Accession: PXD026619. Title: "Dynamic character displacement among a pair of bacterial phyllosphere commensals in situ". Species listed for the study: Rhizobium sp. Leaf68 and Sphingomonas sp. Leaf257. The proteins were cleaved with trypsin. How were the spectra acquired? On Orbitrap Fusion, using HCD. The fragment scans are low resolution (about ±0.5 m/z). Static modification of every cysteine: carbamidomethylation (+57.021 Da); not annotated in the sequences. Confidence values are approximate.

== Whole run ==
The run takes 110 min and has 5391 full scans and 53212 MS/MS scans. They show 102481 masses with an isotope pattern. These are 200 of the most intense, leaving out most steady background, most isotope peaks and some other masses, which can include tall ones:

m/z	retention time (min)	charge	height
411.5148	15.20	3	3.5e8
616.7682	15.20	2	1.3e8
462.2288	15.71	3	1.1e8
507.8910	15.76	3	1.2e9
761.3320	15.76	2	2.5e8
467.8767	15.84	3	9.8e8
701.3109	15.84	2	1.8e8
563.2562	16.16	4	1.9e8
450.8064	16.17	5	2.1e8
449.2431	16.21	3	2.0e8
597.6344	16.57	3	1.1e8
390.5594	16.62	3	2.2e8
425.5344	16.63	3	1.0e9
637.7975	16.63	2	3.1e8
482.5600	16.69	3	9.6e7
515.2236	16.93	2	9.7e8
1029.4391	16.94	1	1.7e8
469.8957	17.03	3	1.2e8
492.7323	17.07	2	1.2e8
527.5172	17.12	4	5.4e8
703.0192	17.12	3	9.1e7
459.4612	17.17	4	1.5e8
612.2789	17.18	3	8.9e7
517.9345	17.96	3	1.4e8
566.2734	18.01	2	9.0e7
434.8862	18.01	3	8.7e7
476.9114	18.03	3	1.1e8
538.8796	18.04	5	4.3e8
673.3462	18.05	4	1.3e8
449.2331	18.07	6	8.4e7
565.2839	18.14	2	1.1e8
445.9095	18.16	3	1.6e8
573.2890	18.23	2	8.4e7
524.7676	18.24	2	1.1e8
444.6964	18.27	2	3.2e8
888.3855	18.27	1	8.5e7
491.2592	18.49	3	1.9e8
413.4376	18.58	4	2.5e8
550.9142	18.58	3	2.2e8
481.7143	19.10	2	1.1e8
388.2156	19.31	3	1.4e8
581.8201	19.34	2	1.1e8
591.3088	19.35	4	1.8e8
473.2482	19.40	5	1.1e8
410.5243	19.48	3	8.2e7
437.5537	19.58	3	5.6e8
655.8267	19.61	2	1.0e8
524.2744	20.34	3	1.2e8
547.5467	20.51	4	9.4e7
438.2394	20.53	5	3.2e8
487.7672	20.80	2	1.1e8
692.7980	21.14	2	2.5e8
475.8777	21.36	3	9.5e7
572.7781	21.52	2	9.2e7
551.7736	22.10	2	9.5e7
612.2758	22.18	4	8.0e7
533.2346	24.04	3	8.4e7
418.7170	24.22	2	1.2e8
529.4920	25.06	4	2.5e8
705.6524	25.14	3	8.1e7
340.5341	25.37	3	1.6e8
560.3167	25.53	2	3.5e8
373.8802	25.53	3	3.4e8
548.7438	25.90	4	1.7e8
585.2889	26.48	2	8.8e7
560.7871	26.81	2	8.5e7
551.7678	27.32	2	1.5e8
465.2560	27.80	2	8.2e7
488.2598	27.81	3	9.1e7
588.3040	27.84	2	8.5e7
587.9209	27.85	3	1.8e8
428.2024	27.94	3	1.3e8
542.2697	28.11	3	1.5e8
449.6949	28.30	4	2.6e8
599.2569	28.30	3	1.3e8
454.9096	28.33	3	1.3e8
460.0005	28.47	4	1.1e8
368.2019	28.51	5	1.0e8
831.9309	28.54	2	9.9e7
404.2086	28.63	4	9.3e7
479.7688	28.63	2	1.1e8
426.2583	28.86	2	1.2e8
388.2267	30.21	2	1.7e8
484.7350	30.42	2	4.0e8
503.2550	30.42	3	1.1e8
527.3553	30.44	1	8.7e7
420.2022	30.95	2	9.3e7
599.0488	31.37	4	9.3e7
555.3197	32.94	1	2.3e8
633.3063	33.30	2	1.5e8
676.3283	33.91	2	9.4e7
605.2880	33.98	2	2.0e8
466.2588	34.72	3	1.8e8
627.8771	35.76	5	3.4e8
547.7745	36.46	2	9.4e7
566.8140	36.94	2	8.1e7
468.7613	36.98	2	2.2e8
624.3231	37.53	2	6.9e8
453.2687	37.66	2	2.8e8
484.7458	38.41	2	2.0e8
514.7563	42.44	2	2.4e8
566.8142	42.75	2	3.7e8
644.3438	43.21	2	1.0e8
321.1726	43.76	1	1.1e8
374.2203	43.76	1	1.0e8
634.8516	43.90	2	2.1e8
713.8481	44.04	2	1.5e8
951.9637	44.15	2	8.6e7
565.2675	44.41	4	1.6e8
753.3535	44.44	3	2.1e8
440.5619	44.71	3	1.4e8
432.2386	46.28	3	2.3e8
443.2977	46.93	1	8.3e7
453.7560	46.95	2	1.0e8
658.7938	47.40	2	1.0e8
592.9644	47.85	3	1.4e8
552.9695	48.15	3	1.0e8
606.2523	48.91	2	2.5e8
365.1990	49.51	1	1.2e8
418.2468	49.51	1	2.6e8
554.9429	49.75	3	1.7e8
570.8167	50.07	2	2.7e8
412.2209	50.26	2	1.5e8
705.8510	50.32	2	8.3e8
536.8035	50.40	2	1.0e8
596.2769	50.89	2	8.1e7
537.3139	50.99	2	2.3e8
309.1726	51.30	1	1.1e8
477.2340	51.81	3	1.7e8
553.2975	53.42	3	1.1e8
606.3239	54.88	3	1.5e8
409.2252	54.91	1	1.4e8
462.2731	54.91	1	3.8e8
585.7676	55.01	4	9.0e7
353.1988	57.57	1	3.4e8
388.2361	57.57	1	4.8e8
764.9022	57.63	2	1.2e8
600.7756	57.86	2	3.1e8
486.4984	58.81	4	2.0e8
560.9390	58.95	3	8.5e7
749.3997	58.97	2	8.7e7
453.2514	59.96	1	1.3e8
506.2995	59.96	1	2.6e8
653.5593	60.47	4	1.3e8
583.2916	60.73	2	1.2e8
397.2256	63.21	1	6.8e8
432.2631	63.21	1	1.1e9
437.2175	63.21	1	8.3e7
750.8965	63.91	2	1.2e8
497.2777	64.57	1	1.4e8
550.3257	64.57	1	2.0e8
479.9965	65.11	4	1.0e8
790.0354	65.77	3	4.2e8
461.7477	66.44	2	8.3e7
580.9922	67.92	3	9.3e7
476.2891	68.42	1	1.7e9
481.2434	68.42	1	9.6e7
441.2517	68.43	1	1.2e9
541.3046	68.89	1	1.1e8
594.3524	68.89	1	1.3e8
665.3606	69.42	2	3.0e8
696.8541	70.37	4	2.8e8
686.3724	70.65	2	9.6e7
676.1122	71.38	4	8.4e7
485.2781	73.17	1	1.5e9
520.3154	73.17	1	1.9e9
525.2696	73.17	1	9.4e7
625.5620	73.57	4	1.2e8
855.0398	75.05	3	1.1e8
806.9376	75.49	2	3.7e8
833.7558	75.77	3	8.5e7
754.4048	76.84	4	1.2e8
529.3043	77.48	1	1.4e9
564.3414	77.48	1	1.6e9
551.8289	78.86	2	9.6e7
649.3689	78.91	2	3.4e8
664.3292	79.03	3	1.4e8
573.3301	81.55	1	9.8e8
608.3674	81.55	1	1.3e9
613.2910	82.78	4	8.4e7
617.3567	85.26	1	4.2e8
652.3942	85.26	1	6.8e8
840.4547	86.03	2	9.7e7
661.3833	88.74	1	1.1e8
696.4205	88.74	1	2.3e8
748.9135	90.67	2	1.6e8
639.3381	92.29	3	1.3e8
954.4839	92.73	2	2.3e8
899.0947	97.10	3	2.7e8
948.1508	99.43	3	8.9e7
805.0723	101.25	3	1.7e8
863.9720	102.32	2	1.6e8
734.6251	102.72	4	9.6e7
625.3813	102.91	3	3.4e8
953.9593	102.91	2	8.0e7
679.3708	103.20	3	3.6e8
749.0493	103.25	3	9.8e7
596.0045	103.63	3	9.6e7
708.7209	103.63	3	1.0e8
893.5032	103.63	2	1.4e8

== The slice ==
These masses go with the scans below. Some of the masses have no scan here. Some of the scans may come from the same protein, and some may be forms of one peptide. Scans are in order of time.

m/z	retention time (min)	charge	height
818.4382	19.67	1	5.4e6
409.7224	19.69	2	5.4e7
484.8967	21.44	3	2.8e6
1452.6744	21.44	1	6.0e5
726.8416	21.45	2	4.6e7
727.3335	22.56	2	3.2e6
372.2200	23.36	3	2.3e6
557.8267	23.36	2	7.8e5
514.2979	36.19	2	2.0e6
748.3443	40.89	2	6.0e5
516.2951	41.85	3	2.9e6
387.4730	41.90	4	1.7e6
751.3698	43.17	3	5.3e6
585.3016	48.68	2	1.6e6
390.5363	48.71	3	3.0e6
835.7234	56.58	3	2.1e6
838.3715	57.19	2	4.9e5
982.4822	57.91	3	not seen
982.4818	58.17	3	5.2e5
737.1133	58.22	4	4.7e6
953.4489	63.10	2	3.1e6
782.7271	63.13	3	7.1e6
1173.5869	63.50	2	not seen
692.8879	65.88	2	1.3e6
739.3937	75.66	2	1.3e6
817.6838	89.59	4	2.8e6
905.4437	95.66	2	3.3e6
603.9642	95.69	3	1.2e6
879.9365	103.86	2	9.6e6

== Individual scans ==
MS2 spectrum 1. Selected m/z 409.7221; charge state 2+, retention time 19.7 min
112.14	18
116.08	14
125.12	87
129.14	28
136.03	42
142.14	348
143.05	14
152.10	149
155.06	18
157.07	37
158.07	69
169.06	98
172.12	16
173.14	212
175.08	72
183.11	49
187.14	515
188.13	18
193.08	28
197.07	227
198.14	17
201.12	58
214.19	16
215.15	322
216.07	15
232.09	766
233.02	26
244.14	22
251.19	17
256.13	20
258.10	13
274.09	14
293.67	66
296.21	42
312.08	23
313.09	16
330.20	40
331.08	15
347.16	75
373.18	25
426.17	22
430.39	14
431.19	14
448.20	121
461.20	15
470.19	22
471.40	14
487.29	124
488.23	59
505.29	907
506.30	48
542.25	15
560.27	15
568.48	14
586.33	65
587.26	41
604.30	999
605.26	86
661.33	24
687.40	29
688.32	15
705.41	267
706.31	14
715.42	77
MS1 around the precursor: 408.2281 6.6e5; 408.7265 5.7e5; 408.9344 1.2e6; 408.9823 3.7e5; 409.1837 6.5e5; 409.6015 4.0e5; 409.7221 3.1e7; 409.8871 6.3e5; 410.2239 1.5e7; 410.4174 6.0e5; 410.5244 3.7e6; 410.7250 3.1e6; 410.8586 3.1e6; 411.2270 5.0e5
Peak labels: y1-18 = 157.07; y1-17 = 158.07; y1 = 175.08; a2 = 187.14; b2-18 = 197.07; b2 = 215.15; y2 = 232.09; b3-18 = 296.21; y3-17 = 330.20; y3 = 347.16; y4 = 448.20; y5-18 = 487.29; y5 = 505.29; y5 13C = 506.30; y6-18 = 586.33; y6 = 604.30; y6 13C = 605.26; y7-18 = 687.40; y7 = 705.41; y7 13C = 706.31
Match: LTVGTDGR (99%)
Protein: Energy transducer TonB (N4G62_08380, A0ABU5LQN1, Sphingomonas sanguinis)

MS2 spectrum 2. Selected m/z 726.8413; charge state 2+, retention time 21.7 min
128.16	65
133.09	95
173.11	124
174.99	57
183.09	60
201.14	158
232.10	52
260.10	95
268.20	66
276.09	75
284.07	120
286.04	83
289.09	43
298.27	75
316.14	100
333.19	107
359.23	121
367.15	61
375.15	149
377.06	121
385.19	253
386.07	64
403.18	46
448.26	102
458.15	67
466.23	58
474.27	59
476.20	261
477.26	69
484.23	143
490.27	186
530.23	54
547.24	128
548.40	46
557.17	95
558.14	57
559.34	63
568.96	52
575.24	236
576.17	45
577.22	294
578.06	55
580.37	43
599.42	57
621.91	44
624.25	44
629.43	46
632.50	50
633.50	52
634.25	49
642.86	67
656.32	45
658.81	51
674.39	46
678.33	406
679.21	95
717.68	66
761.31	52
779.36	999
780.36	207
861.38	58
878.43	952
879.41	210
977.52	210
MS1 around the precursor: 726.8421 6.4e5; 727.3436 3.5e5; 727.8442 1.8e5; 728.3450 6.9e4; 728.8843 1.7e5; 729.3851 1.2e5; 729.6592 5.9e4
Peak labels: a2 = 173.11; y1 = 174.99; b2-18 = 183.09; b2 = 201.14; y2 = 289.09; b3-18 = 298.27; b3 = 316.14; y3-18 = 385.19; y3-18 13C = 386.07; y3 = 403.18; a4 = 448.26; b4-18 = 458.15; b4 = 476.20; b4 13C = 477.26; y4 = 490.27; a5 = 547.24; b5-18 = 557.17; y5-18 = 559.34; b5 = 575.24; b5 13C = 576.17; y5 = 577.22; y5 13C = 578.06; b6-18 = 656.32; b6 = 674.39; y6 = 678.33; y6 13C = 679.21; y7-18 = 761.31; y7 = 779.36; y7 13C = 780.36; y8-17 = 861.38; y8 = 878.43; y8 13C = 879.41; y9 = 977.52
Match: VTDCVVTTSSNNR (99%)
Protein: Energy transducer TonB (N4G62_08380, A0ABU5LQN1, Sphingomonas sanguinis)

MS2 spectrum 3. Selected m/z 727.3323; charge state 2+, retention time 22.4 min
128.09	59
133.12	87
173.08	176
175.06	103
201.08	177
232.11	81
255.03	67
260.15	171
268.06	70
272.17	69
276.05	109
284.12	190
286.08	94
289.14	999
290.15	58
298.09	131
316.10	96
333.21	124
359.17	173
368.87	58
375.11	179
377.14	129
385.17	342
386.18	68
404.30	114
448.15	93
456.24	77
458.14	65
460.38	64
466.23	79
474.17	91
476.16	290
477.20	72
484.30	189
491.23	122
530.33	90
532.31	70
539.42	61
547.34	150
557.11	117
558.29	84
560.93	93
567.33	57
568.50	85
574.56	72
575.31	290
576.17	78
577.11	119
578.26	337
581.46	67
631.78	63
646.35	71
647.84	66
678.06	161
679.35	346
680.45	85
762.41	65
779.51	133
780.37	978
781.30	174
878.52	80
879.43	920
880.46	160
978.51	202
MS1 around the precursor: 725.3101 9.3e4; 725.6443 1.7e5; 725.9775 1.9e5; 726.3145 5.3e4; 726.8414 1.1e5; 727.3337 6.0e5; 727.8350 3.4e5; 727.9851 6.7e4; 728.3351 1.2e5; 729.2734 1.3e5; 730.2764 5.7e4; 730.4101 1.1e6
Relative to scan 2, this peptide measures about 0.98 Da heavier. The peaks in common include that scan's b2, b3, b4, b5, y1 and y2.
Peak labels: a2 = 173.08; y1 = 175.06; b2 = 201.08; y2-17 = 272.17; y2 = 289.14; b3-18 = 298.09; b3 = 316.10; y3 = 404.30; a4 = 448.15; b4-18 = 458.14; y4-17 = 474.17; b4 = 476.16; b4 13C = 477.20; y4 = 491.23; a5 = 547.34; b5 = 575.31; b5 13C = 576.17; y5 = 578.26; a6 = 646.35; y12(2+) = 678.06; y6 = 679.35; y6 13C = 680.45; y7-18 = 762.41; y7 = 780.37; y7 13C = 781.30; y8 = 879.43; y8 13C = 880.46; y9 = 978.51
Match: VTDCVVTTSSN[+0.9840]NR (90%); or VTDCVVTTSSNN[+0.9840]R (5%)
Localization is not certain.
Protein: Energy transducer TonB (N4G62_08380, A0ABU5LQN1, Sphingomonas sanguinis)

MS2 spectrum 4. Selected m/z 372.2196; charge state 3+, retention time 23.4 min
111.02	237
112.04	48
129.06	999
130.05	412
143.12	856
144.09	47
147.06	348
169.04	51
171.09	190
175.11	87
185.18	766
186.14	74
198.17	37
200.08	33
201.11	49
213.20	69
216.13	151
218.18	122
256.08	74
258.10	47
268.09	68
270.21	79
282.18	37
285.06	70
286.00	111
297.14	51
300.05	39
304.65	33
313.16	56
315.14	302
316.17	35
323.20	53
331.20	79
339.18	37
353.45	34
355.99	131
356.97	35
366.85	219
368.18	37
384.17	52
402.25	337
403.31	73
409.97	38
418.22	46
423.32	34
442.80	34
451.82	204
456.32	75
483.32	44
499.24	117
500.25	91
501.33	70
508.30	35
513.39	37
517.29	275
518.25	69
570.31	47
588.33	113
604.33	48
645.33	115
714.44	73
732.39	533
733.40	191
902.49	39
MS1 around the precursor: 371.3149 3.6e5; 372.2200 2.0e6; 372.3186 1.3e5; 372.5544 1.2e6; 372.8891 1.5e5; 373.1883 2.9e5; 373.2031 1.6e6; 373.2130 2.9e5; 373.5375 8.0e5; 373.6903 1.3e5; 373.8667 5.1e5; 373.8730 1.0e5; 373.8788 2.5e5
Peak labels: y1-18 = 129.06; y1 = 147.06; a2 = 185.18; y2-17 = 201.11; b2 = 213.20; y6(3+) = 216.13; y2 = 218.18; b3 = 270.21; y3 = 315.14; y6(2+) = 323.20; y7(2+) = 366.85; y4 = 402.25; y4 13C = 403.31; y8(2+) = 423.32; y9(2+) = 451.82; y5-18 or y10-18(2+) = 499.24; y10(2+) = 508.30; y5 = 517.29; y5 13C = 518.25; y6 = 645.33; y7 = 732.39; y7 13C = 733.40; y9 = 902.49
Match: VIGISKDSPAK (99%)
Protein: thioredoxin-dependent peroxiredoxin (N4G62_11460, A0ABU5LRT4, Sphingomonas sanguinis)

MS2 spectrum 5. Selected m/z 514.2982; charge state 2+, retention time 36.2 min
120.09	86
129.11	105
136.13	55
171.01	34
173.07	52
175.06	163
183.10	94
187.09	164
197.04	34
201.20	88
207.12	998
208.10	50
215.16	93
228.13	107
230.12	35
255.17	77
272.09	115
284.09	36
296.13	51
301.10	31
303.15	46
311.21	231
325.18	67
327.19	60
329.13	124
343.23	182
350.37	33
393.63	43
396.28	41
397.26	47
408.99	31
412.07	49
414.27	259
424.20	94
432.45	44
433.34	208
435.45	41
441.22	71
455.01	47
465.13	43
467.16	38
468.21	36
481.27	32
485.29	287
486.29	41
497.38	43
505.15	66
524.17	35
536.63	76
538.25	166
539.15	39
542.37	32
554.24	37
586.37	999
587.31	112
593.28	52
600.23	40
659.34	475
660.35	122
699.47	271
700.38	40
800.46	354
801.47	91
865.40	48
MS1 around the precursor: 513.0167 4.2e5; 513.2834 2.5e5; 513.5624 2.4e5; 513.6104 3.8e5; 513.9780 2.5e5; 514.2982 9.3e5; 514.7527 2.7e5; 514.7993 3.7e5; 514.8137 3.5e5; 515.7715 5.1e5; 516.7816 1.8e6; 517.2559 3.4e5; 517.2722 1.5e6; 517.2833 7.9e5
Peak labels: b2 = 129.11; y1 = 175.06; b3 = 228.13; y2-17 = 255.17; y2 = 272.09; a4 = 301.10; b4-18 = 311.21; y3-18 = 325.18; b4 = 329.13; y3 = 343.23; y4-18 = 396.28; y4-17 = 397.26; y4 = 414.27; b5-18 = 424.20; y5 = 485.29; y5 13C = 486.29; y6 = 586.37; y6 13C = 587.31; y7 = 699.47; y7 13C = 700.38; y8 = 800.46; y8 13C = 801.47
Match: GAVTITAAAPR (99%)
Protein: histidine kinase (N4G62_11890, A0ABU5LS48, Sphingomonas sanguinis)

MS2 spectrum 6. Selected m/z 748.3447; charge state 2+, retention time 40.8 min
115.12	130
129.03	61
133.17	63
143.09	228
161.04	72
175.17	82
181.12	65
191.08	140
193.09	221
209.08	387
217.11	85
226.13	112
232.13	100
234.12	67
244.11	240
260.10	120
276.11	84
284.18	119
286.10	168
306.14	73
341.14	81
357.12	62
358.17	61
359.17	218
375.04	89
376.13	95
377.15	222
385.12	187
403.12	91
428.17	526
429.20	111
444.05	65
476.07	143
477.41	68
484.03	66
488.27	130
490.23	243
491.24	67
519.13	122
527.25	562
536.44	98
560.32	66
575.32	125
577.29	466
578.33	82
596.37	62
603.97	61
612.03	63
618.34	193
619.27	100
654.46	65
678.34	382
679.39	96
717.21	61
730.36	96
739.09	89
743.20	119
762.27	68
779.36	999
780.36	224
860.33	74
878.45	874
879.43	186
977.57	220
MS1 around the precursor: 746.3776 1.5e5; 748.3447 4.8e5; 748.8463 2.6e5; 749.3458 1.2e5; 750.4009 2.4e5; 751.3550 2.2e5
Relative to scan 2, this peptide measures about 43.01 Da heavier. Recurring here: that scan's y1, y3, y4, y5, y6, y7, y8 and y9. Shifted by that mass: scan 2's b2 to 244.11, b3 to 359.17, b4 to 519.13, b5 to 618.34, b6 to 717.21.
Peak labels: a1 = 115.12; b1 = 143.09; y1 = 175.17; b2-18 = 226.13; b2 = 244.11; b3-18 = 341.14; b3 = 359.17; y3-18 = 385.12; y3 = 403.12; y4 = 490.23; b4 = 519.13; y5 = 577.29; y5 13C = 578.33; b5 = 618.34; b5 13C = 619.27; y6 = 678.34; y6 13C = 679.39; b6 = 717.21; y7-17 = 762.27; y7 = 779.36; y7 13C = 780.36; y8-18 = 860.33; y8 = 878.45; y8 13C = 879.43; y9 = 977.57
Match: [+43.0058]-VTDCVVTTSSNNR (90%)
Protein: Energy transducer TonB (N4G62_08380, A0ABU5LQN1, Sphingomonas sanguinis)

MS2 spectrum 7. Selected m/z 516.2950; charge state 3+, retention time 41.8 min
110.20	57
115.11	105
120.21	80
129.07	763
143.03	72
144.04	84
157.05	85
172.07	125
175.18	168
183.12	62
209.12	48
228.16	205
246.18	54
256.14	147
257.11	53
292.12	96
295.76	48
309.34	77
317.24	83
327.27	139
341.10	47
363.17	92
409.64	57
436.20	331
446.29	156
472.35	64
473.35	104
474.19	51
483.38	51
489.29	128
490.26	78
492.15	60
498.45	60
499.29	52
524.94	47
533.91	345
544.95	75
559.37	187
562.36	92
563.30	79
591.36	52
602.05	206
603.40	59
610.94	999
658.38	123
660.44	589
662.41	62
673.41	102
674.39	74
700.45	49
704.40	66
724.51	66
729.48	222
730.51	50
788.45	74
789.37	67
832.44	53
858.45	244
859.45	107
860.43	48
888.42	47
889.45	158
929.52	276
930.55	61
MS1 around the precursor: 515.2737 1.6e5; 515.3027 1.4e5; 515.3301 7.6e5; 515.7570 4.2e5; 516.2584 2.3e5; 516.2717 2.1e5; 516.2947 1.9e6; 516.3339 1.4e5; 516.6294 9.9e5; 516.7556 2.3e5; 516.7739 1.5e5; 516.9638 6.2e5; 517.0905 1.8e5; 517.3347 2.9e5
Peak labels: imm(H) = 110.20; y1-18 = 157.05; y1 = 175.18; b2 = 228.16; y2 = 246.18; b3-18 = 309.34; y3 = 317.24; b3 = 327.27; b9-18(2+) = 436.20; y4 = 446.29; y10(2+) = 533.91; y5 = 559.37; y11(2+) = 562.36; y12-18(2+) = 602.05; y12(2+) = 610.94; y6 = 658.38; y13(2+) = 660.44; y14(2+) = 724.51; y7 = 729.48; y7 13C = 730.51; y8 = 858.45; y8 13C = 859.45; b9 = 889.45; y9 = 929.52; y9 13C = 930.55
Match: VKVPGHAEAVLEAAR (99%)
Protein: thioredoxin-dependent peroxiredoxin (N4G62_11460, A0ABU5LRT4, Sphingomonas sanguinis)

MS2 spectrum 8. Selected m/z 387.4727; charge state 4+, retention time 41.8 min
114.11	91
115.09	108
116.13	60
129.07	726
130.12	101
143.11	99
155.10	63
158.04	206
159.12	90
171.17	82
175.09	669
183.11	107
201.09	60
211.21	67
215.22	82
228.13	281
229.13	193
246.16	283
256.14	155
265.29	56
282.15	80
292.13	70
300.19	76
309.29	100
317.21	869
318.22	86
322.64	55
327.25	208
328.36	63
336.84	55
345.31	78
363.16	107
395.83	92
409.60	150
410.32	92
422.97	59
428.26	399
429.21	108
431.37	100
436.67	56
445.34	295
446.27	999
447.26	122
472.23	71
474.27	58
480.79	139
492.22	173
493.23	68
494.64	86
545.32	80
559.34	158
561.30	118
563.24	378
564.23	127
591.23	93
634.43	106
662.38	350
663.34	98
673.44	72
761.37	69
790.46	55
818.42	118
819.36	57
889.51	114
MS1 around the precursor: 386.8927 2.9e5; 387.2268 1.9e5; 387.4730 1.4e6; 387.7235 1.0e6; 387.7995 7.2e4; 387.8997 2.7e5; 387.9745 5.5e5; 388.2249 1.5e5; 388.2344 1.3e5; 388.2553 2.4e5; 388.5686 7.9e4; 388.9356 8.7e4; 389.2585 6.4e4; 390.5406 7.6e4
The same neutral mass as scan 7, at another charge and at about the same time. The peaks in common include scan 7's b2, b3, b9, y1, y2, y3, y4 and y5.
Peak labels: y1 = 175.09; b2-17 = 211.21; b2 = 228.13; y2 = 246.16; y3-17 = 300.19; y3 = 317.21; b3 = 327.25; b7(2+) = 345.31; b8(2+) = 409.60; y4-18 = 428.26; b9(2+) = 445.34; y4 = 446.27; y4 13C = 447.26; b10(2+) = 494.64; y5 = 559.34; b8 = 818.42; b8 13C = 819.36; b9 = 889.51
Match: VKVPGHAEAVLEAAR (99%)
Protein: thioredoxin-dependent peroxiredoxin (N4G62_11460, A0ABU5LRT4, Sphingomonas sanguinis)

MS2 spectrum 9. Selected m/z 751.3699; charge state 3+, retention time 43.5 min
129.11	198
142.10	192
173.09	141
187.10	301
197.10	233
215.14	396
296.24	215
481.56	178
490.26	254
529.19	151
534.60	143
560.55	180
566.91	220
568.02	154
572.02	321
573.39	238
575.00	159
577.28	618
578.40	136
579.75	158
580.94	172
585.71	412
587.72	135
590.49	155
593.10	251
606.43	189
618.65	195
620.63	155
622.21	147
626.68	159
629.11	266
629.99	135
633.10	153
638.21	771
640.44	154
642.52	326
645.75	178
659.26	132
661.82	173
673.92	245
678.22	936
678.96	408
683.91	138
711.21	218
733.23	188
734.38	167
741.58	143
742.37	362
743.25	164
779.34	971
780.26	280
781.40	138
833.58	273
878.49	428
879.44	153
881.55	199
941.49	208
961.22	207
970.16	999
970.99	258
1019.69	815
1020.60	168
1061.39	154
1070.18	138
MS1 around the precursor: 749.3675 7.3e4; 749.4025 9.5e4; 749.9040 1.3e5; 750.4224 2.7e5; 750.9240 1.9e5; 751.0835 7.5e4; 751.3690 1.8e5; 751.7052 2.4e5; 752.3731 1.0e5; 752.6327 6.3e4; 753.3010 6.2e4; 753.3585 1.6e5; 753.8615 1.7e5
Compared with scan 2, this peptide measures about 799.42 Da heavier. Recurring here: that scan's y4, y5, y6, y7 and y8.
Peak labels: a2 = 187.10; b2-18 = 197.10; b2 = 215.14; b3-18 = 296.24; y4 = 490.26; y5 = 577.28; y5 13C = 578.40; y11(2+) = 626.68; b12(2+) = 638.21; y6 = 678.22; b13-18(2+) = 678.96; y7 = 779.34; y7 13C = 780.26; y15(2+) = 833.58; y8 = 878.49; y8 13C = 879.44; y17(2+) = 941.49; y18(2+) = 970.16; y19(2+) = 1019.69; y20(2+) = 1070.18
Match: LTVGTDGRVTDCVVTTSSNNR (99%)
Protein: Energy transducer TonB (N4G62_08380, A0ABU5LQN1, Sphingomonas sanguinis)

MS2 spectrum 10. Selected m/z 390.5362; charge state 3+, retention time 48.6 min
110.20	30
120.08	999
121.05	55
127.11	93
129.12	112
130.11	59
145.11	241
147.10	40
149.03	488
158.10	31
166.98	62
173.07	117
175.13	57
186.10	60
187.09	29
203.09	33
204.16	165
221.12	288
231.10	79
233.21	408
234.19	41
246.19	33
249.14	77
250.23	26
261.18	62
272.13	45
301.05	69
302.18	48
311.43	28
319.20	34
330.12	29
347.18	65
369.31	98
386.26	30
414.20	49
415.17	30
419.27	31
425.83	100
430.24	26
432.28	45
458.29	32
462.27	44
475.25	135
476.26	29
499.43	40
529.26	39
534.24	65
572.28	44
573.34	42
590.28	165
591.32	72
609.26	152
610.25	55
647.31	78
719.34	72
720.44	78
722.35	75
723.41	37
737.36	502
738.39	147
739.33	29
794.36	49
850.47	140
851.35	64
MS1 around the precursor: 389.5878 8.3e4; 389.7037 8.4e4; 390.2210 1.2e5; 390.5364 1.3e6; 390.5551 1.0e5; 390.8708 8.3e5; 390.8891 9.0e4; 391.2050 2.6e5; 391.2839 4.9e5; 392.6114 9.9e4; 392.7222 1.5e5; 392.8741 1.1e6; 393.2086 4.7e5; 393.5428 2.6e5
Peak labels: imm(F) = 120.08; y1-18 = 129.12; a2 = 145.11; y1 = 147.10; b2 = 173.07; y2-18 = 186.10; y2 = 204.16; y3 = 319.20; y6(2+) = 369.31; y7(2+) = 425.83; y4 = 475.25; y4 13C = 476.26; y8(2+) = 499.43; y5 = 590.28; y5 13C = 591.32; y6 = 737.36; y6 13C = 738.39; y7 = 850.47
Match: ATFLFDRDGK (99%)
Protein: thioredoxin-dependent peroxiredoxin (N4G62_11460, A0ABU5LRT4, Sphingomonas sanguinis)

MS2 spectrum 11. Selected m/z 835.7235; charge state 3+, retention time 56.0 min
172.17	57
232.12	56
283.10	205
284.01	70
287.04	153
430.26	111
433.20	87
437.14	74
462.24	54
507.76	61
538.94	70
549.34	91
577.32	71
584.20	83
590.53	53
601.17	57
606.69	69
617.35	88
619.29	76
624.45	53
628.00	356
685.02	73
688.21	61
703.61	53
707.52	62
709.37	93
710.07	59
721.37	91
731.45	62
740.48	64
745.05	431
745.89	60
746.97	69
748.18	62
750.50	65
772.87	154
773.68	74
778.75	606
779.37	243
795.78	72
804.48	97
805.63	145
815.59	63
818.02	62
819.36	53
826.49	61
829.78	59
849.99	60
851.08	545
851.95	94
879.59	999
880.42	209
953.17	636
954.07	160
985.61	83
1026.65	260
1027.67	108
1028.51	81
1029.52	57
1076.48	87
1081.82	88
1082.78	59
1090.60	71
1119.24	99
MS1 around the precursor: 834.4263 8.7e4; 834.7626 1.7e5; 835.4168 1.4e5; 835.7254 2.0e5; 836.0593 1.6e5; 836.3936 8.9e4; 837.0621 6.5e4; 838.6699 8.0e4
Peak labels: b2 = 172.17; y2 = 232.12; b5-17 = 437.14; b6-17 = 584.20; b12-18(2+) = 617.35; y12(2+) = 628.00; y13(2+) = 709.37; y14(2+) = 745.05; y22(3+) = 778.75; y16(2+) = 851.08; y17(2+) = 879.59; y18(2+) = 953.17; y19(2+) = 1026.65; y20(2+) = 1090.60; y21(2+) = 1119.24
Match: GNPGQFFGPDAYPPSAQREGAEGR (90%)
Protein: Energy transducer TonB (N4G62_08380, A0ABU5LQN1, Sphingomonas sanguinis)

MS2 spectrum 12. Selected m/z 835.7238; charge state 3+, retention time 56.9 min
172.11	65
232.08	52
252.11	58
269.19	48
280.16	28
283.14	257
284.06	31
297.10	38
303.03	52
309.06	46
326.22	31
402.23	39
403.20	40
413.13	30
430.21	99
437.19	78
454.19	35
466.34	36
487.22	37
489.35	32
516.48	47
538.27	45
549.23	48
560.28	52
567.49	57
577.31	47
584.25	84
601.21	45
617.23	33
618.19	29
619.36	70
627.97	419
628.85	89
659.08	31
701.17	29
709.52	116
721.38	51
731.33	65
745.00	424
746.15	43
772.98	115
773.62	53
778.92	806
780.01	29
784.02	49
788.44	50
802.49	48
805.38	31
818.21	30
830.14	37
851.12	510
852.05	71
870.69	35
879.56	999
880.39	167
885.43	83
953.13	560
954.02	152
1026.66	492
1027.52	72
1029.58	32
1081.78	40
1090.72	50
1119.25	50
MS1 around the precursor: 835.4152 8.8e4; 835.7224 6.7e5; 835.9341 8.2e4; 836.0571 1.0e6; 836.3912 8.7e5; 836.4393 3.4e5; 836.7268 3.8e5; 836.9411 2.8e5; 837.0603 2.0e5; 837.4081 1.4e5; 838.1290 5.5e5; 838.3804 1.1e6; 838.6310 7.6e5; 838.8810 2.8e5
The same precursor as scan 11. Recurring here: that scan's y14(2+), y16(2+), y17(2+), y18(2+), y19(2+), y20(2+), y21(2+) and y22(3+).
Peak labels: b2 = 172.11; y2 = 232.08; b3-17 = 252.11; b3 = 269.19; b4 = 326.22; b5-17 = 437.19; b5 = 454.19; y5 = 489.35; b6-17 = 584.25; y12(2+) = 627.97; y13(2+) = 709.52; b7-17 = 731.33; y14(2+) = 745.00; y22-18(3+) = 772.98; y22(3+) = 778.92; b8-17 = 788.44; b8 = 805.38; y16(2+) = 851.12; y17(2+) = 879.56; b9-17 or y8-17 = 885.43; y18(2+) = 953.13; y19(2+) = 1026.66; y20(2+) = 1090.72; y21(2+) = 1119.25
Match: GNPGQFFGPDAYPPSAQREGAEGR (99%)
Protein: Energy transducer TonB (N4G62_08380, A0ABU5LQN1, Sphingomonas sanguinis)

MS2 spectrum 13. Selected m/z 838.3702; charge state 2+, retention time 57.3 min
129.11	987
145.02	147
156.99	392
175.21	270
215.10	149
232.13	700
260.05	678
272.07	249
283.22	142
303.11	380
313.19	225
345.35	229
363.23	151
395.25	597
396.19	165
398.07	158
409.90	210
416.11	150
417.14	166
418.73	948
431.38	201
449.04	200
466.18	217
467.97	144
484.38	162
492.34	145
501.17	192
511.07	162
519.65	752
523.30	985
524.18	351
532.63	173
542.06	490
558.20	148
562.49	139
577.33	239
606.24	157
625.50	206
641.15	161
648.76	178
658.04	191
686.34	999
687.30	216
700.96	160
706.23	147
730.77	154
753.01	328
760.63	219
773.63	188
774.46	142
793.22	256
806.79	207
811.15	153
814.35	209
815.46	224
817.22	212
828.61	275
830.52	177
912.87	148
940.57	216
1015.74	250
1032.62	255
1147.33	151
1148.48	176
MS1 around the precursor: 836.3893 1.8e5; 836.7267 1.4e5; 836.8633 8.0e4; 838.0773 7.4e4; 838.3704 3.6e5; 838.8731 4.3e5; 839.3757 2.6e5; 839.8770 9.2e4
Peak labels: no assignments
Match: no confident match

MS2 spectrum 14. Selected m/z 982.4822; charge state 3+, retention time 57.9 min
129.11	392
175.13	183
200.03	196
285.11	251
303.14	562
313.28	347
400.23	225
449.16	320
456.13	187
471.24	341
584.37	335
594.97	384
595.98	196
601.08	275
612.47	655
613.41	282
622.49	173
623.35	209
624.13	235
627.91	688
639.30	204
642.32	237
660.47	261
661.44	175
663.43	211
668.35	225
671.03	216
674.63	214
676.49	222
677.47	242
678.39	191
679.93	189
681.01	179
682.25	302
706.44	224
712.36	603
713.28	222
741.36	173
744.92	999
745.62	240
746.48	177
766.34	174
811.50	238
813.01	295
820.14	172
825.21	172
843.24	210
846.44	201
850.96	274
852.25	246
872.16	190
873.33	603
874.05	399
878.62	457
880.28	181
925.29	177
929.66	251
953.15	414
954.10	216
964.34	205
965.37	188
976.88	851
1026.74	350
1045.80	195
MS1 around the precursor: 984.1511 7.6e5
Compared with scan 12, this peptide measures about 440.28 Da heavier. Shared peaks include that scan's y12(2+), y14(2+), y16(2+), y18(2+) and y19(2+). Moved by the same mass: that scan's b2 to 612.47 (b7 here), b4 to 766.34 (b9 here).
Peak labels: y1 = 175.13; b3 = 200.03; b4 = 313.28; b12(2+) = 594.97; b7 = 612.47; b7 13C = 613.41; b13(2+) = 623.35; y12(2+) = 627.91; y14(2+) = 744.92; b9 = 766.34; b17(2+) = 846.44; y16(2+) = 850.96; y25(3+) = 878.62; y18(2+) = 953.15; p-18(3+) = 976.88; y19(2+) = 1026.74
Match: AAGLKGNPGQFFGPDAYPPSAQREGAEGR (90%)
Protein: Energy transducer TonB (N4G62_08380, A0ABU5LQN1, Sphingomonas sanguinis)

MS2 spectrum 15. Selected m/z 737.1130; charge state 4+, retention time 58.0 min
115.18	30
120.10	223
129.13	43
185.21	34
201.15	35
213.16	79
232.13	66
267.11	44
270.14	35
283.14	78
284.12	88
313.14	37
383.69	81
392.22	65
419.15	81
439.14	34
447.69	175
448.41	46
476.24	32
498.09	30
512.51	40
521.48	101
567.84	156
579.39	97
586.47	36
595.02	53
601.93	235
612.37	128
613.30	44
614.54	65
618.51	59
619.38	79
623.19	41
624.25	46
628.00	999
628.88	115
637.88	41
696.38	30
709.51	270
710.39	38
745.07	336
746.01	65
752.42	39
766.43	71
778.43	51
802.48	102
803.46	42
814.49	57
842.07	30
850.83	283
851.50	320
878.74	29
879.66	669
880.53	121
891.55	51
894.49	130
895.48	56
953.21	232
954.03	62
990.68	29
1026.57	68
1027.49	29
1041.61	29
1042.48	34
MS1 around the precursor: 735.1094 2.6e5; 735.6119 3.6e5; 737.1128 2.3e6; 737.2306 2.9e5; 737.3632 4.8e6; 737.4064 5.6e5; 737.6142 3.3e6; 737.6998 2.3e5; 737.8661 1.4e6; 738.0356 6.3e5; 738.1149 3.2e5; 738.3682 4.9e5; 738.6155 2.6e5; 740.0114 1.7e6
The same neutral mass as scan 14, in a different charge state and at about the same time. Recurring here: scan 14's b4, b7, b9, y12(2+), y14(2+), y16(2+), y18(2+) and y19(2+).
Peak labels: a2 = 115.18; imm(F) = 120.10; y2 = 232.13; b4 = 313.14; b9(2+) = 383.69; b10(2+) = 447.69; b11(2+) = 521.48; y16(3+) = 567.84; y11(2+) = 579.39; b7 = 612.37; b7 13C = 613.30; y12(2+) = 628.00; b8 or y13(2+) = 709.51; y14(2+) = 745.07; b9 = 766.43; y15(2+) = 802.48; y16(2+) = 850.83; y17(2+) = 879.66; b10 = 894.49; b10 13C = 895.48; y18(2+) = 953.21; y19(2+) = 1026.57; b11 = 1041.61; y10-18 = 1042.48
Match: AAGLKGNPGQFFGPDAYPPSAQREGAEGR (99%)
Protein: Energy transducer TonB (N4G62_08380, A0ABU5LQN1, Sphingomonas sanguinis)

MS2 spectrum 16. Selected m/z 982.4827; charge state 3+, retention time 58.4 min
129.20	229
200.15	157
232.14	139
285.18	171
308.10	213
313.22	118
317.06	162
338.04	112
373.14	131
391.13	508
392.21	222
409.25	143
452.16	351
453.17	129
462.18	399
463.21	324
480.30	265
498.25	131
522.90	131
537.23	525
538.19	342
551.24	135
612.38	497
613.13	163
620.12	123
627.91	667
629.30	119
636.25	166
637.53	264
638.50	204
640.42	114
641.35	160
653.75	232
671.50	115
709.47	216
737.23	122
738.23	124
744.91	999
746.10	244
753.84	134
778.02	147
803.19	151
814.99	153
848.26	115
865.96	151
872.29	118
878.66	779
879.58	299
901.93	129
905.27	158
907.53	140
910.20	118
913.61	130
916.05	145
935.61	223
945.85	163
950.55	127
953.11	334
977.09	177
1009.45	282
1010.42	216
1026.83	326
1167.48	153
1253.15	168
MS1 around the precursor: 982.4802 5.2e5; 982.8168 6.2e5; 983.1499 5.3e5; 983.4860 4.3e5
Same precursor as scan 14. Recurring here: that scan's b3, b4, b7, y12(2+), y14(2+), y18(2+), y19(2+) and y25(3+).
Peak labels: b3 = 200.15; y2 = 232.14; a4 = 285.18; b4 = 313.22; y8(2+) = 452.16; b6-18 = 480.30; b6 = 498.25; b7 = 612.38; y12(2+) = 627.91; b8 or y13(2+) = 709.47; y14(2+) = 744.91; y25(3+) = 878.66; y18(2+) = 953.11; y19(2+) = 1026.83; y22(2+) = 1167.48; y24(2+) = 1253.15
Match: AAGLKGNPGQFFGPDAYPPSAQREGAEGR (99%)
Protein: Energy transducer TonB (N4G62_08380, A0ABU5LQN1, Sphingomonas sanguinis)

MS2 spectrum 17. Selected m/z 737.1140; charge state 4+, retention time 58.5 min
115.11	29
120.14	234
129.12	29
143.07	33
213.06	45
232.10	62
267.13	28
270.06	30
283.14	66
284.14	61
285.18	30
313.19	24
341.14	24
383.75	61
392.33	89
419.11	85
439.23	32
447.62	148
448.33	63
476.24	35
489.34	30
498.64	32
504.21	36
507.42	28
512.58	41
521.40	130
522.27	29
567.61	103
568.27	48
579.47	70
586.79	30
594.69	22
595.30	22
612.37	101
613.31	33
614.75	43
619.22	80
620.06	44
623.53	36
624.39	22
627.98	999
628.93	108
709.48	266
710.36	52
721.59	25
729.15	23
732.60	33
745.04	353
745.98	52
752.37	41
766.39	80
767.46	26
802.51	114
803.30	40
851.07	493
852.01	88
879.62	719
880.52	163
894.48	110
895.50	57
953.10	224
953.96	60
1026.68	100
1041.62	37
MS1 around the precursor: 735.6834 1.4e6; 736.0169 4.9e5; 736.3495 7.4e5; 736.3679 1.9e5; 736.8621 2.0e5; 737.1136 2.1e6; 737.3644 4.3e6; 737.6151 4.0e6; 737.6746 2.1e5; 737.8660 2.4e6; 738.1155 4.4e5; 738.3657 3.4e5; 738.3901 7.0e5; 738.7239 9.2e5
Same neutral mass as scan 16, in a different charge state and at about the same time. Shared peaks include that scan's b4, b7, y2, y12(2+), y14(2+), y18(2+) and y19(2+).
Peak labels: a2 = 115.11; imm(F) = 120.14; b2 = 143.07; y2 = 232.10; b4 = 313.19; b9(2+) = 383.75; b10(2+) = 447.62; y5 = 489.34; b11(2+) = 521.40; y16(3+) = 567.61; b7 = 612.37; b7 13C = 613.31; y12(2+) = 627.98; b8 or y13(2+) = 709.48; y14(2+) = 745.04; b9 = 766.39; b9 13C = 767.46; y15(2+) = 802.51; y16(2+) = 851.07; y17(2+) = 879.62; b10 = 894.48; b10 13C = 895.50; y18(2+) = 953.10; y19(2+) = 1026.68; b11 = 1041.62
Match: AAGLKGNPGQFFGPDAYPPSAQREGAEGR (99%)
Protein: Energy transducer TonB (N4G62_08380, A0ABU5LQN1, Sphingomonas sanguinis)

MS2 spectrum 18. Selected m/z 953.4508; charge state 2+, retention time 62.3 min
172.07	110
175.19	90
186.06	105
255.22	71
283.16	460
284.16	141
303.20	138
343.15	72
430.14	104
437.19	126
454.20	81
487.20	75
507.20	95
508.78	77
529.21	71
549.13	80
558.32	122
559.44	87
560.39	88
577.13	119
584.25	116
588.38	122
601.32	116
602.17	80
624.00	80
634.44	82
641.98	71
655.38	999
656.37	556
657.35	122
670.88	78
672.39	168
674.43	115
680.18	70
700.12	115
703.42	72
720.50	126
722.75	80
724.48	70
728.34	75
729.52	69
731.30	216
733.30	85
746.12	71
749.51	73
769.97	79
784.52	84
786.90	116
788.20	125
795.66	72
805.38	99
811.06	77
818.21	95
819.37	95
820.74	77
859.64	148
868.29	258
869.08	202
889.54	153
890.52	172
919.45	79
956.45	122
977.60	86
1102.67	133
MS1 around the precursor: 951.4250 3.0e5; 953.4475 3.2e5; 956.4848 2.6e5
Against scan 12, this peptide measures about 599.26 Da lighter. Shared peaks include scan 12's b2, b5 and b8.
Peak labels: b2 = 172.07; y1 = 175.19; y2 = 303.20; b5-17 = 437.19; b5 = 454.20; y5 = 558.32; b6-17 = 584.25; b6 = 601.32; y6 = 655.38; y6 13C = 656.37; b7-17 = 731.30; b8 = 805.38; y8 = 889.54
Match: GNPGQFFGPDAYPPSAQR (99%)
Protein: Energy transducer TonB (N4G62_08380, A0ABU5LQN1, Sphingomonas sanguinis)

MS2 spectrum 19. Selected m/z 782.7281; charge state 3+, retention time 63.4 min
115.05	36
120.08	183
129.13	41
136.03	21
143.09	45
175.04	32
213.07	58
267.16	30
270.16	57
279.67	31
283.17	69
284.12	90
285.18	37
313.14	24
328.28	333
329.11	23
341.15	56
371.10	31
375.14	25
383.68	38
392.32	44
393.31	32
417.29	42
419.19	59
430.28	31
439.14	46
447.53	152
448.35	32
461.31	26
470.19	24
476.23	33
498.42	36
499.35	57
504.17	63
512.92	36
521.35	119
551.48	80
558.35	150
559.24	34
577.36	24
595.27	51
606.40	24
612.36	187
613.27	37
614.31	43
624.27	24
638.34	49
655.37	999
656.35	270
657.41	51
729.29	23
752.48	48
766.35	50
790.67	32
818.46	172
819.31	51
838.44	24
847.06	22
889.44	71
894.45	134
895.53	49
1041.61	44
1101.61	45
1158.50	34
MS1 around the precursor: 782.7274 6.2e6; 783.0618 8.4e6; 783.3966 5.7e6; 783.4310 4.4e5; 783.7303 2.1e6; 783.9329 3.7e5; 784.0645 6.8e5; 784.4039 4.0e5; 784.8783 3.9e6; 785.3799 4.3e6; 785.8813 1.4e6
Against scan 18, the neutral mass is about 440.28 Da heavier. Shared peaks include that scan's y1, y5, y6 and y8. Shifted by that mass: scan 18's b2 to 612.36 (b7 here), b5 to 894.45 (b10 here), b6 to 1041.61 (b11 here).
Peak labels: a2 = 115.05; imm(F) = 120.08; imm(Y) = 136.03; b2 = 143.09; y1 = 175.04; y5(2+) = 279.67; b4 = 313.14; y6(2+) = 328.28; b9(2+) = 383.68; b10(2+) = 447.53; y4 = 461.31; b6 = 498.42; b11(2+) = 521.35; y5 = 558.35; y5 13C = 559.24; b7 = 612.36; b7 13C = 613.27; y6-17 = 638.34; y6 = 655.37; y6 13C = 656.35; b9 = 766.35; y7 = 818.46; y8 = 889.44; b10 = 894.45; b10 13C = 895.53; b11 = 1041.61; y10 = 1101.61; y11 = 1158.50
Match: AAGLKGNPGQFFGPDAYPPSAQR (99%)
Protein: Energy transducer TonB (N4G62_08380, A0ABU5LQN1, Sphingomonas sanguinis)

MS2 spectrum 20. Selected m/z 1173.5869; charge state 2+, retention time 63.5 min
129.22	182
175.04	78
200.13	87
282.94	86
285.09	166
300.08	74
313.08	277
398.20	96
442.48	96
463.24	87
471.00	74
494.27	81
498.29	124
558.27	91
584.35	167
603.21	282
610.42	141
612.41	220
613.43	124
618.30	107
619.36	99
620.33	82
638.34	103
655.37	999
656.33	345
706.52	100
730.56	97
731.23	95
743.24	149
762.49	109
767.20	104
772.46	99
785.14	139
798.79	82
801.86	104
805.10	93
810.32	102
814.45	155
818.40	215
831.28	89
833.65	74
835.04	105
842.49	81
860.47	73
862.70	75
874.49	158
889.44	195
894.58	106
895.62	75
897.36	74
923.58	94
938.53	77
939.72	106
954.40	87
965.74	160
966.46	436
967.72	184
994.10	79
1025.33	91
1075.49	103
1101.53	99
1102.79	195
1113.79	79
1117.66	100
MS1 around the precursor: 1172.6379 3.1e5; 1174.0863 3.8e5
Same neutral mass as scan 19, in a different charge state and at about the same time. The peaks in common include scan 19's b7, b10, y1, y5, y6, y7, y8 and y10.
Peak labels: y1 = 175.04; b3 = 200.13; a4 or y2-18 = 285.09; b4 = 313.08; b6 = 498.29; y5 = 558.27; a7 = 584.35; b7 = 612.41; y6-17 = 638.34; y6 = 655.37; y6 13C = 656.33; y7 = 818.40; y8 = 889.44; b10 = 894.58; b10 13C = 895.62; y10 = 1101.53; y21(2+) = 1102.79
Match: AAGLKGNPGQFFGPDAYPPSAQR (99%)
Protein: Energy transducer TonB (N4G62_08380, A0ABU5LQN1, Sphingomonas sanguinis)

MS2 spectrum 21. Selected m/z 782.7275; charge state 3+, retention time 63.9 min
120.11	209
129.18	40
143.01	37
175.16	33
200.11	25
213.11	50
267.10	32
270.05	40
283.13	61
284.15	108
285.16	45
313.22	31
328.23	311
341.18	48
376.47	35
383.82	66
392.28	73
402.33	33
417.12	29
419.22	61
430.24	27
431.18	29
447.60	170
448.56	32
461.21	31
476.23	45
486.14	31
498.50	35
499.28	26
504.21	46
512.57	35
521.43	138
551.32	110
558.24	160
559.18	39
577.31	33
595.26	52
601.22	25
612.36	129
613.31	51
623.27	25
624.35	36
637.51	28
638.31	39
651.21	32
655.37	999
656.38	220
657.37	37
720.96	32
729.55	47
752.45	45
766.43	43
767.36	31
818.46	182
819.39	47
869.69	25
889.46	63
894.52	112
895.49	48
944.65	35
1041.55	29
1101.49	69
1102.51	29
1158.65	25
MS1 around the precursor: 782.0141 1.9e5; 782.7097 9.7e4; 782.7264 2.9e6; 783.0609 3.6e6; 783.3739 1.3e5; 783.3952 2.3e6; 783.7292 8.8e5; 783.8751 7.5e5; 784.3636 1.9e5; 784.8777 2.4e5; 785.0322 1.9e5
The same neutral mass as scan 20, at another charge and at about the same time. The peaks in common include that scan's b7, b10, y1, y5, y6, y7, y8 and y10.
Peak labels: imm(F) = 120.11; b2 = 143.01; y1 = 175.16; b3 = 200.11; b4 = 313.22; y6(2+) = 328.23; b10(2+) = 447.60; y4 = 461.21; b11(2+) = 521.43; y10(2+) = 551.32; y5 = 558.24; y5 13C = 559.18; b7 = 612.36; b7 13C = 613.31; y6-17 = 638.31; y6 = 655.37; y6 13C = 656.38; b9 = 766.43; y7 = 818.46; y8 = 889.46; b10 = 894.52; b10 13C = 895.49; b11 = 1041.55; y10 = 1101.49; y11 = 1158.65
Match: AAGLKGNPGQFFGPDAYPPSAQR (99%)
Protein: Energy transducer TonB (N4G62_08380, A0ABU5LQN1, Sphingomonas sanguinis)

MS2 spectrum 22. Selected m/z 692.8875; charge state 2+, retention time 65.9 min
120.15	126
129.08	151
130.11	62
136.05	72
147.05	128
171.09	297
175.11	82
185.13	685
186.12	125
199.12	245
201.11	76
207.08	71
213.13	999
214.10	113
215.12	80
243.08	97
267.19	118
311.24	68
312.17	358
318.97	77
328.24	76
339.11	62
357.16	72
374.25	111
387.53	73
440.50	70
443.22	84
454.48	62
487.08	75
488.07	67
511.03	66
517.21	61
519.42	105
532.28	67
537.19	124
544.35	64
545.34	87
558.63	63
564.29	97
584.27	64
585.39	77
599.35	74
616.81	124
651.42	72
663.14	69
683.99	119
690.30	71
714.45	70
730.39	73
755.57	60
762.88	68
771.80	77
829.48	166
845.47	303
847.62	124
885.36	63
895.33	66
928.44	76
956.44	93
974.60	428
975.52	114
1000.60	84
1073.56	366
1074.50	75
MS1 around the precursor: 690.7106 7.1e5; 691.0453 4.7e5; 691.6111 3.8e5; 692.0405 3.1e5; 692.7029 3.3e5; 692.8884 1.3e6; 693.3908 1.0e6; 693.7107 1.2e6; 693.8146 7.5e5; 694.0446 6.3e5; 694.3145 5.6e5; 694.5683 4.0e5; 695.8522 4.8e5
Peak labels: y1-18 = 129.08; y1 = 147.05; a2 = 185.13; b2 = 213.13; y2-17 = 243.08; b3 = 312.17; y3 = 374.25; y9(2+) = 537.19; y5-17 = 599.35; p-18(2+) = 683.99; y6 = 730.39; y7 = 845.47; y8-18 = 956.44; y8 = 974.60; y8 13C = 975.52; y9 = 1073.56; y9 13C = 1074.50
Match: VLVVEDNELNLK (99%)
Protein: Response regulator (N4G62_09780, A0ABU5LQU6, Sphingomonas sanguinis)

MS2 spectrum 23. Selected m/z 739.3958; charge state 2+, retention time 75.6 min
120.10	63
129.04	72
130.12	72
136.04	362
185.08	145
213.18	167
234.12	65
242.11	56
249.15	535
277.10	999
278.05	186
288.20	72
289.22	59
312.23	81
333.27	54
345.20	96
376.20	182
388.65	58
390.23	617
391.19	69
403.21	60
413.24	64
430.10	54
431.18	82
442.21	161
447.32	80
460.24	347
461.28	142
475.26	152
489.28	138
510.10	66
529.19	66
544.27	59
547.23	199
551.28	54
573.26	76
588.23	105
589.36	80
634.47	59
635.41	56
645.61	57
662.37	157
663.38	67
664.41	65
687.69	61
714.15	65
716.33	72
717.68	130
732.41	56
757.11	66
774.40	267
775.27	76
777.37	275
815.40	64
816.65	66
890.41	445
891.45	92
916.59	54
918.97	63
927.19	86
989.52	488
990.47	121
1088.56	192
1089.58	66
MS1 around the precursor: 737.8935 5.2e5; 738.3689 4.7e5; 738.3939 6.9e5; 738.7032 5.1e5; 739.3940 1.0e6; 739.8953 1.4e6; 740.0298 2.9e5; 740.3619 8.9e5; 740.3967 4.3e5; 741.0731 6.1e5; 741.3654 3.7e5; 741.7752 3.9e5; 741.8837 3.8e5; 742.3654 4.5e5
Peak labels: y1-18 = 129.04; y1-17 = 130.12; imm(Y) = 136.04; y2 = 234.12; a2 = 249.15; b2 = 277.10; y3-18 = 345.20; b3 = 390.23; b3 13C = 391.19; y4-18 = 442.21; y4 = 460.24; b4 = 489.28; y5-18 = 529.19; y5 = 547.23; b5 = 588.23; y6 = 662.37; y6 13C = 663.38; y7 = 777.37; y8 = 890.41; y8 13C = 891.45; y9 = 989.52; y9 13C = 990.47; y10 = 1088.56; y10 13C = 1089.58
Match: IYLVVIDDSPESK (99%)
Protein: Universal stress protein (N4G62_17875, A0ABU5LW08, Sphingomonas sanguinis)

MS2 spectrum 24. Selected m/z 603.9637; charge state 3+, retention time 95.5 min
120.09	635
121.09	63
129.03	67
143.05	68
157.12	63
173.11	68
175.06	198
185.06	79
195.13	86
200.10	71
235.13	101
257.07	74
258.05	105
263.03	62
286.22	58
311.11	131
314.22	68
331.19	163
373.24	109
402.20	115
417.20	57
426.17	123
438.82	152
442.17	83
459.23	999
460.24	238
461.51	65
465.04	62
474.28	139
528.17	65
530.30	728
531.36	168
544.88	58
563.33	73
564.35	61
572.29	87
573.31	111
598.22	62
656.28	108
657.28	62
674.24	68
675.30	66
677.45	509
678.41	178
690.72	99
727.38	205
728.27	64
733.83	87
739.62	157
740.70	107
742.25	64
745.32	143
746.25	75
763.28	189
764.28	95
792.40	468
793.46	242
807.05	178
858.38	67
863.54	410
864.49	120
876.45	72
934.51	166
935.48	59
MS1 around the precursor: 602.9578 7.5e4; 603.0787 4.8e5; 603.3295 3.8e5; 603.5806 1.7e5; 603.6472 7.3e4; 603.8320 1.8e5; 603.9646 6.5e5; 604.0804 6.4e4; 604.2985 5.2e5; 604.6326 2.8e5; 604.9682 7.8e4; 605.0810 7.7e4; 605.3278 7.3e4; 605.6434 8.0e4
Peak labels: imm(F) = 120.09; y1-18 = 157.12; a2 = 173.11; y1 = 175.06; b3-18 = 311.11; y3-17 = 314.22; y3 = 331.19; y4 = 402.20; b4-18 = 426.17; b8(2+) = 438.82; y5 = 459.23; y5 13C = 460.24; b9(2+) = 474.28; y6 = 530.30; y6 13C = 531.36; b5-18 = 573.31; b6-18 = 674.24; y7 = 677.45; y7 13C = 678.41; b7-18 = 745.32; b7 = 763.28; b7 13C = 764.28; y8 = 792.40; y8 13C = 793.46; b8-18 = 858.38; y9 = 863.54; y9 13C = 864.49; b8 = 876.45; y10 = 934.51; y10 13C = 935.48
Match: EAQDFTALAADFAGAGVR (99%)
Protein: thioredoxin-dependent peroxiredoxin (N4G62_11460, A0ABU5LRT4, Sphingomonas sanguinis)

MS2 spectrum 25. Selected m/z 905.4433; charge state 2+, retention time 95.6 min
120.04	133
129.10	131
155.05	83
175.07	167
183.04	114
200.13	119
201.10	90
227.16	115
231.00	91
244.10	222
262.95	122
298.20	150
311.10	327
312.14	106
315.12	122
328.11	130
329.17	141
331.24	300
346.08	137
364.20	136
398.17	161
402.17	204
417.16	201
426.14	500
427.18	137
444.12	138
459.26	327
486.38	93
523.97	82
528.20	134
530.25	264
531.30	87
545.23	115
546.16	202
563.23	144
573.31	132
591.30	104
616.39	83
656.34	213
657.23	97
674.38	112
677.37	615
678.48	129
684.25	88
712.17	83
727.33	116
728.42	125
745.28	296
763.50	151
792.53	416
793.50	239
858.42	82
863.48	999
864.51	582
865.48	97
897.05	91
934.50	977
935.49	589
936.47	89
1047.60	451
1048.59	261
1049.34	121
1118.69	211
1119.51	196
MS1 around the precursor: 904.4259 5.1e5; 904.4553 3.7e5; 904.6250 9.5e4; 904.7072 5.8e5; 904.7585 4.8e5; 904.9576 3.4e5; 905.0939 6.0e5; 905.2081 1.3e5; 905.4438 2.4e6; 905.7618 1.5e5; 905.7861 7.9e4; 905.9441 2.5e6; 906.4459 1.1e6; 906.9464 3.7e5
Same neutral mass as scan 24, at another charge and at about the same time. Shared peaks include scan 24's y3, y4, y5, y6, y7, y8, y9 and y10.
Peak labels: imm(F) = 120.04; y1 = 175.07; b2-18 = 183.04; b3-18 = 311.10; b3 = 329.17; y3 = 331.24; y4 = 402.17; b4-18 = 426.14; b4 = 444.12; y5 = 459.26; y6 = 530.25; y6 13C = 531.30; a5 = 563.23; b5-18 = 573.31; b5 = 591.30; b6-18 = 674.38; y7 = 677.37; y7 13C = 678.48; b7-18 = 745.28; b7 = 763.50; y8 = 792.53; y8 13C = 793.50; b8-18 = 858.42; y9 = 863.48; y9 13C = 864.51; y10 = 934.50; y10 13C = 935.49; y11 = 1047.60; y11 13C = 1048.59; y12 = 1118.69
Match: EAQDFTALAADFAGAGVR (99%)
Protein: thioredoxin-dependent peroxiredoxin (N4G62_11460, A0ABU5LRT4, Sphingomonas sanguinis)

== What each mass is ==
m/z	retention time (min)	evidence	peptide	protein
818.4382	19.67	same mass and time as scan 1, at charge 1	LTVGTDGR	Energy transducer TonB (A0ABU5LQN1)
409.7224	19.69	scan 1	LTVGTDGR	Energy transducer TonB (A0ABU5LQN1)
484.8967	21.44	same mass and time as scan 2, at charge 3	VTDCVVTTSSNNR	Energy transducer TonB (A0ABU5LQN1)
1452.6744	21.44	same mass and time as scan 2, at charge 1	VTDCVVTTSSNNR	Energy transducer TonB (A0ABU5LQN1)
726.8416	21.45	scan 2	VTDCVVTTSSNNR	Energy transducer TonB (A0ABU5LQN1)
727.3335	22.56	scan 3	VTDCVVTTSSN[+0.9840]NR (site uncertain)	Energy transducer TonB (A0ABU5LQN1)
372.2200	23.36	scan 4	VIGISKDSPAK	thioredoxin-dependent peroxiredoxin (A0ABU5LRT4)
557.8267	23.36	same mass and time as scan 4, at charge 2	VIGISKDSPAK	thioredoxin-dependent peroxiredoxin (A0ABU5LRT4)
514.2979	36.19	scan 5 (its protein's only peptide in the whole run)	GAVTITAAAPR	histidine kinase (A0ABU5LS48) (rests on one peptide)
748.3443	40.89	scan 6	[+43.0058]-VTDCVVTTSSNNR	Energy transducer TonB (A0ABU5LQN1)
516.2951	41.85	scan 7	VKVPGHAEAVLEAAR	thioredoxin-dependent peroxiredoxin (A0ABU5LRT4)
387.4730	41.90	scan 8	VKVPGHAEAVLEAAR	thioredoxin-dependent peroxiredoxin (A0ABU5LRT4)
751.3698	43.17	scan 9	LTVGTDGRVTDCVVTTSSNNR	Energy transducer TonB (A0ABU5LQN1)
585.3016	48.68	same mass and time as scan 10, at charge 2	ATFLFDRDGK	thioredoxin-dependent peroxiredoxin (A0ABU5LRT4)
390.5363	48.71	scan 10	ATFLFDRDGK	thioredoxin-dependent peroxiredoxin (A0ABU5LRT4)
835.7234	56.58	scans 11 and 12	GNPGQFFGPDAYPPSAQREGAEGR	Energy transducer TonB (A0ABU5LQN1)
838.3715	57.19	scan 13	unlabelled	-
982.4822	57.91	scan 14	AAGLKGNPGQFFGPDAYPPSAQREGAEGR	Energy transducer TonB (A0ABU5LQN1)
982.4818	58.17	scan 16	AAGLKGNPGQFFGPDAYPPSAQREGAEGR	Energy transducer TonB (A0ABU5LQN1)
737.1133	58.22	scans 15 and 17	AAGLKGNPGQFFGPDAYPPSAQREGAEGR	Energy transducer TonB (A0ABU5LQN1)
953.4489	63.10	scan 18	GNPGQFFGPDAYPPSAQR	Energy transducer TonB (A0ABU5LQN1)
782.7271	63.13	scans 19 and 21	AAGLKGNPGQFFGPDAYPPSAQR	Energy transducer TonB (A0ABU5LQN1)
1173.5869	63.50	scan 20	AAGLKGNPGQFFGPDAYPPSAQR	Energy transducer TonB (A0ABU5LQN1)
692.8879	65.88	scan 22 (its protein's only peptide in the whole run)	VLVVEDNELNLK	Response regulator (A0ABU5LQU6) (rests on one peptide)
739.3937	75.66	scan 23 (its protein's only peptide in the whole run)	IYLVVIDDSPESK	Universal stress protein (A0ABU5LW08) (rests on one peptide)
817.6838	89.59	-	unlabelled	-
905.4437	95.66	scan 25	EAQDFTALAADFAGAGVR	thioredoxin-dependent peroxiredoxin (A0ABU5LRT4)
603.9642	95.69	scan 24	EAQDFTALAADFAGAGVR	thioredoxin-dependent peroxiredoxin (A0ABU5LRT4)
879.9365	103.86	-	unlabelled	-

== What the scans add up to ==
- Scans 1, 2, 3, 6, 9, 11, 12, 14, 15, 16, 17, 18, 19, 20 and 21: 7 peptides of Energy transducer TonB (N4G62_08380, A0ABU5LQN1, Sphingomonas sanguinis). These scans cover residues 132-160 and 165-185 of its 227 residues.
- Scans 4, 7, 8, 10, 24 and 25: 4 peptides of thioredoxin-dependent peroxiredoxin (N4G62_11460, A0ABU5LRT4, Sphingomonas sanguinis). These scans cover residues 45-73, 118-127 and 135-149 of its 151 residues.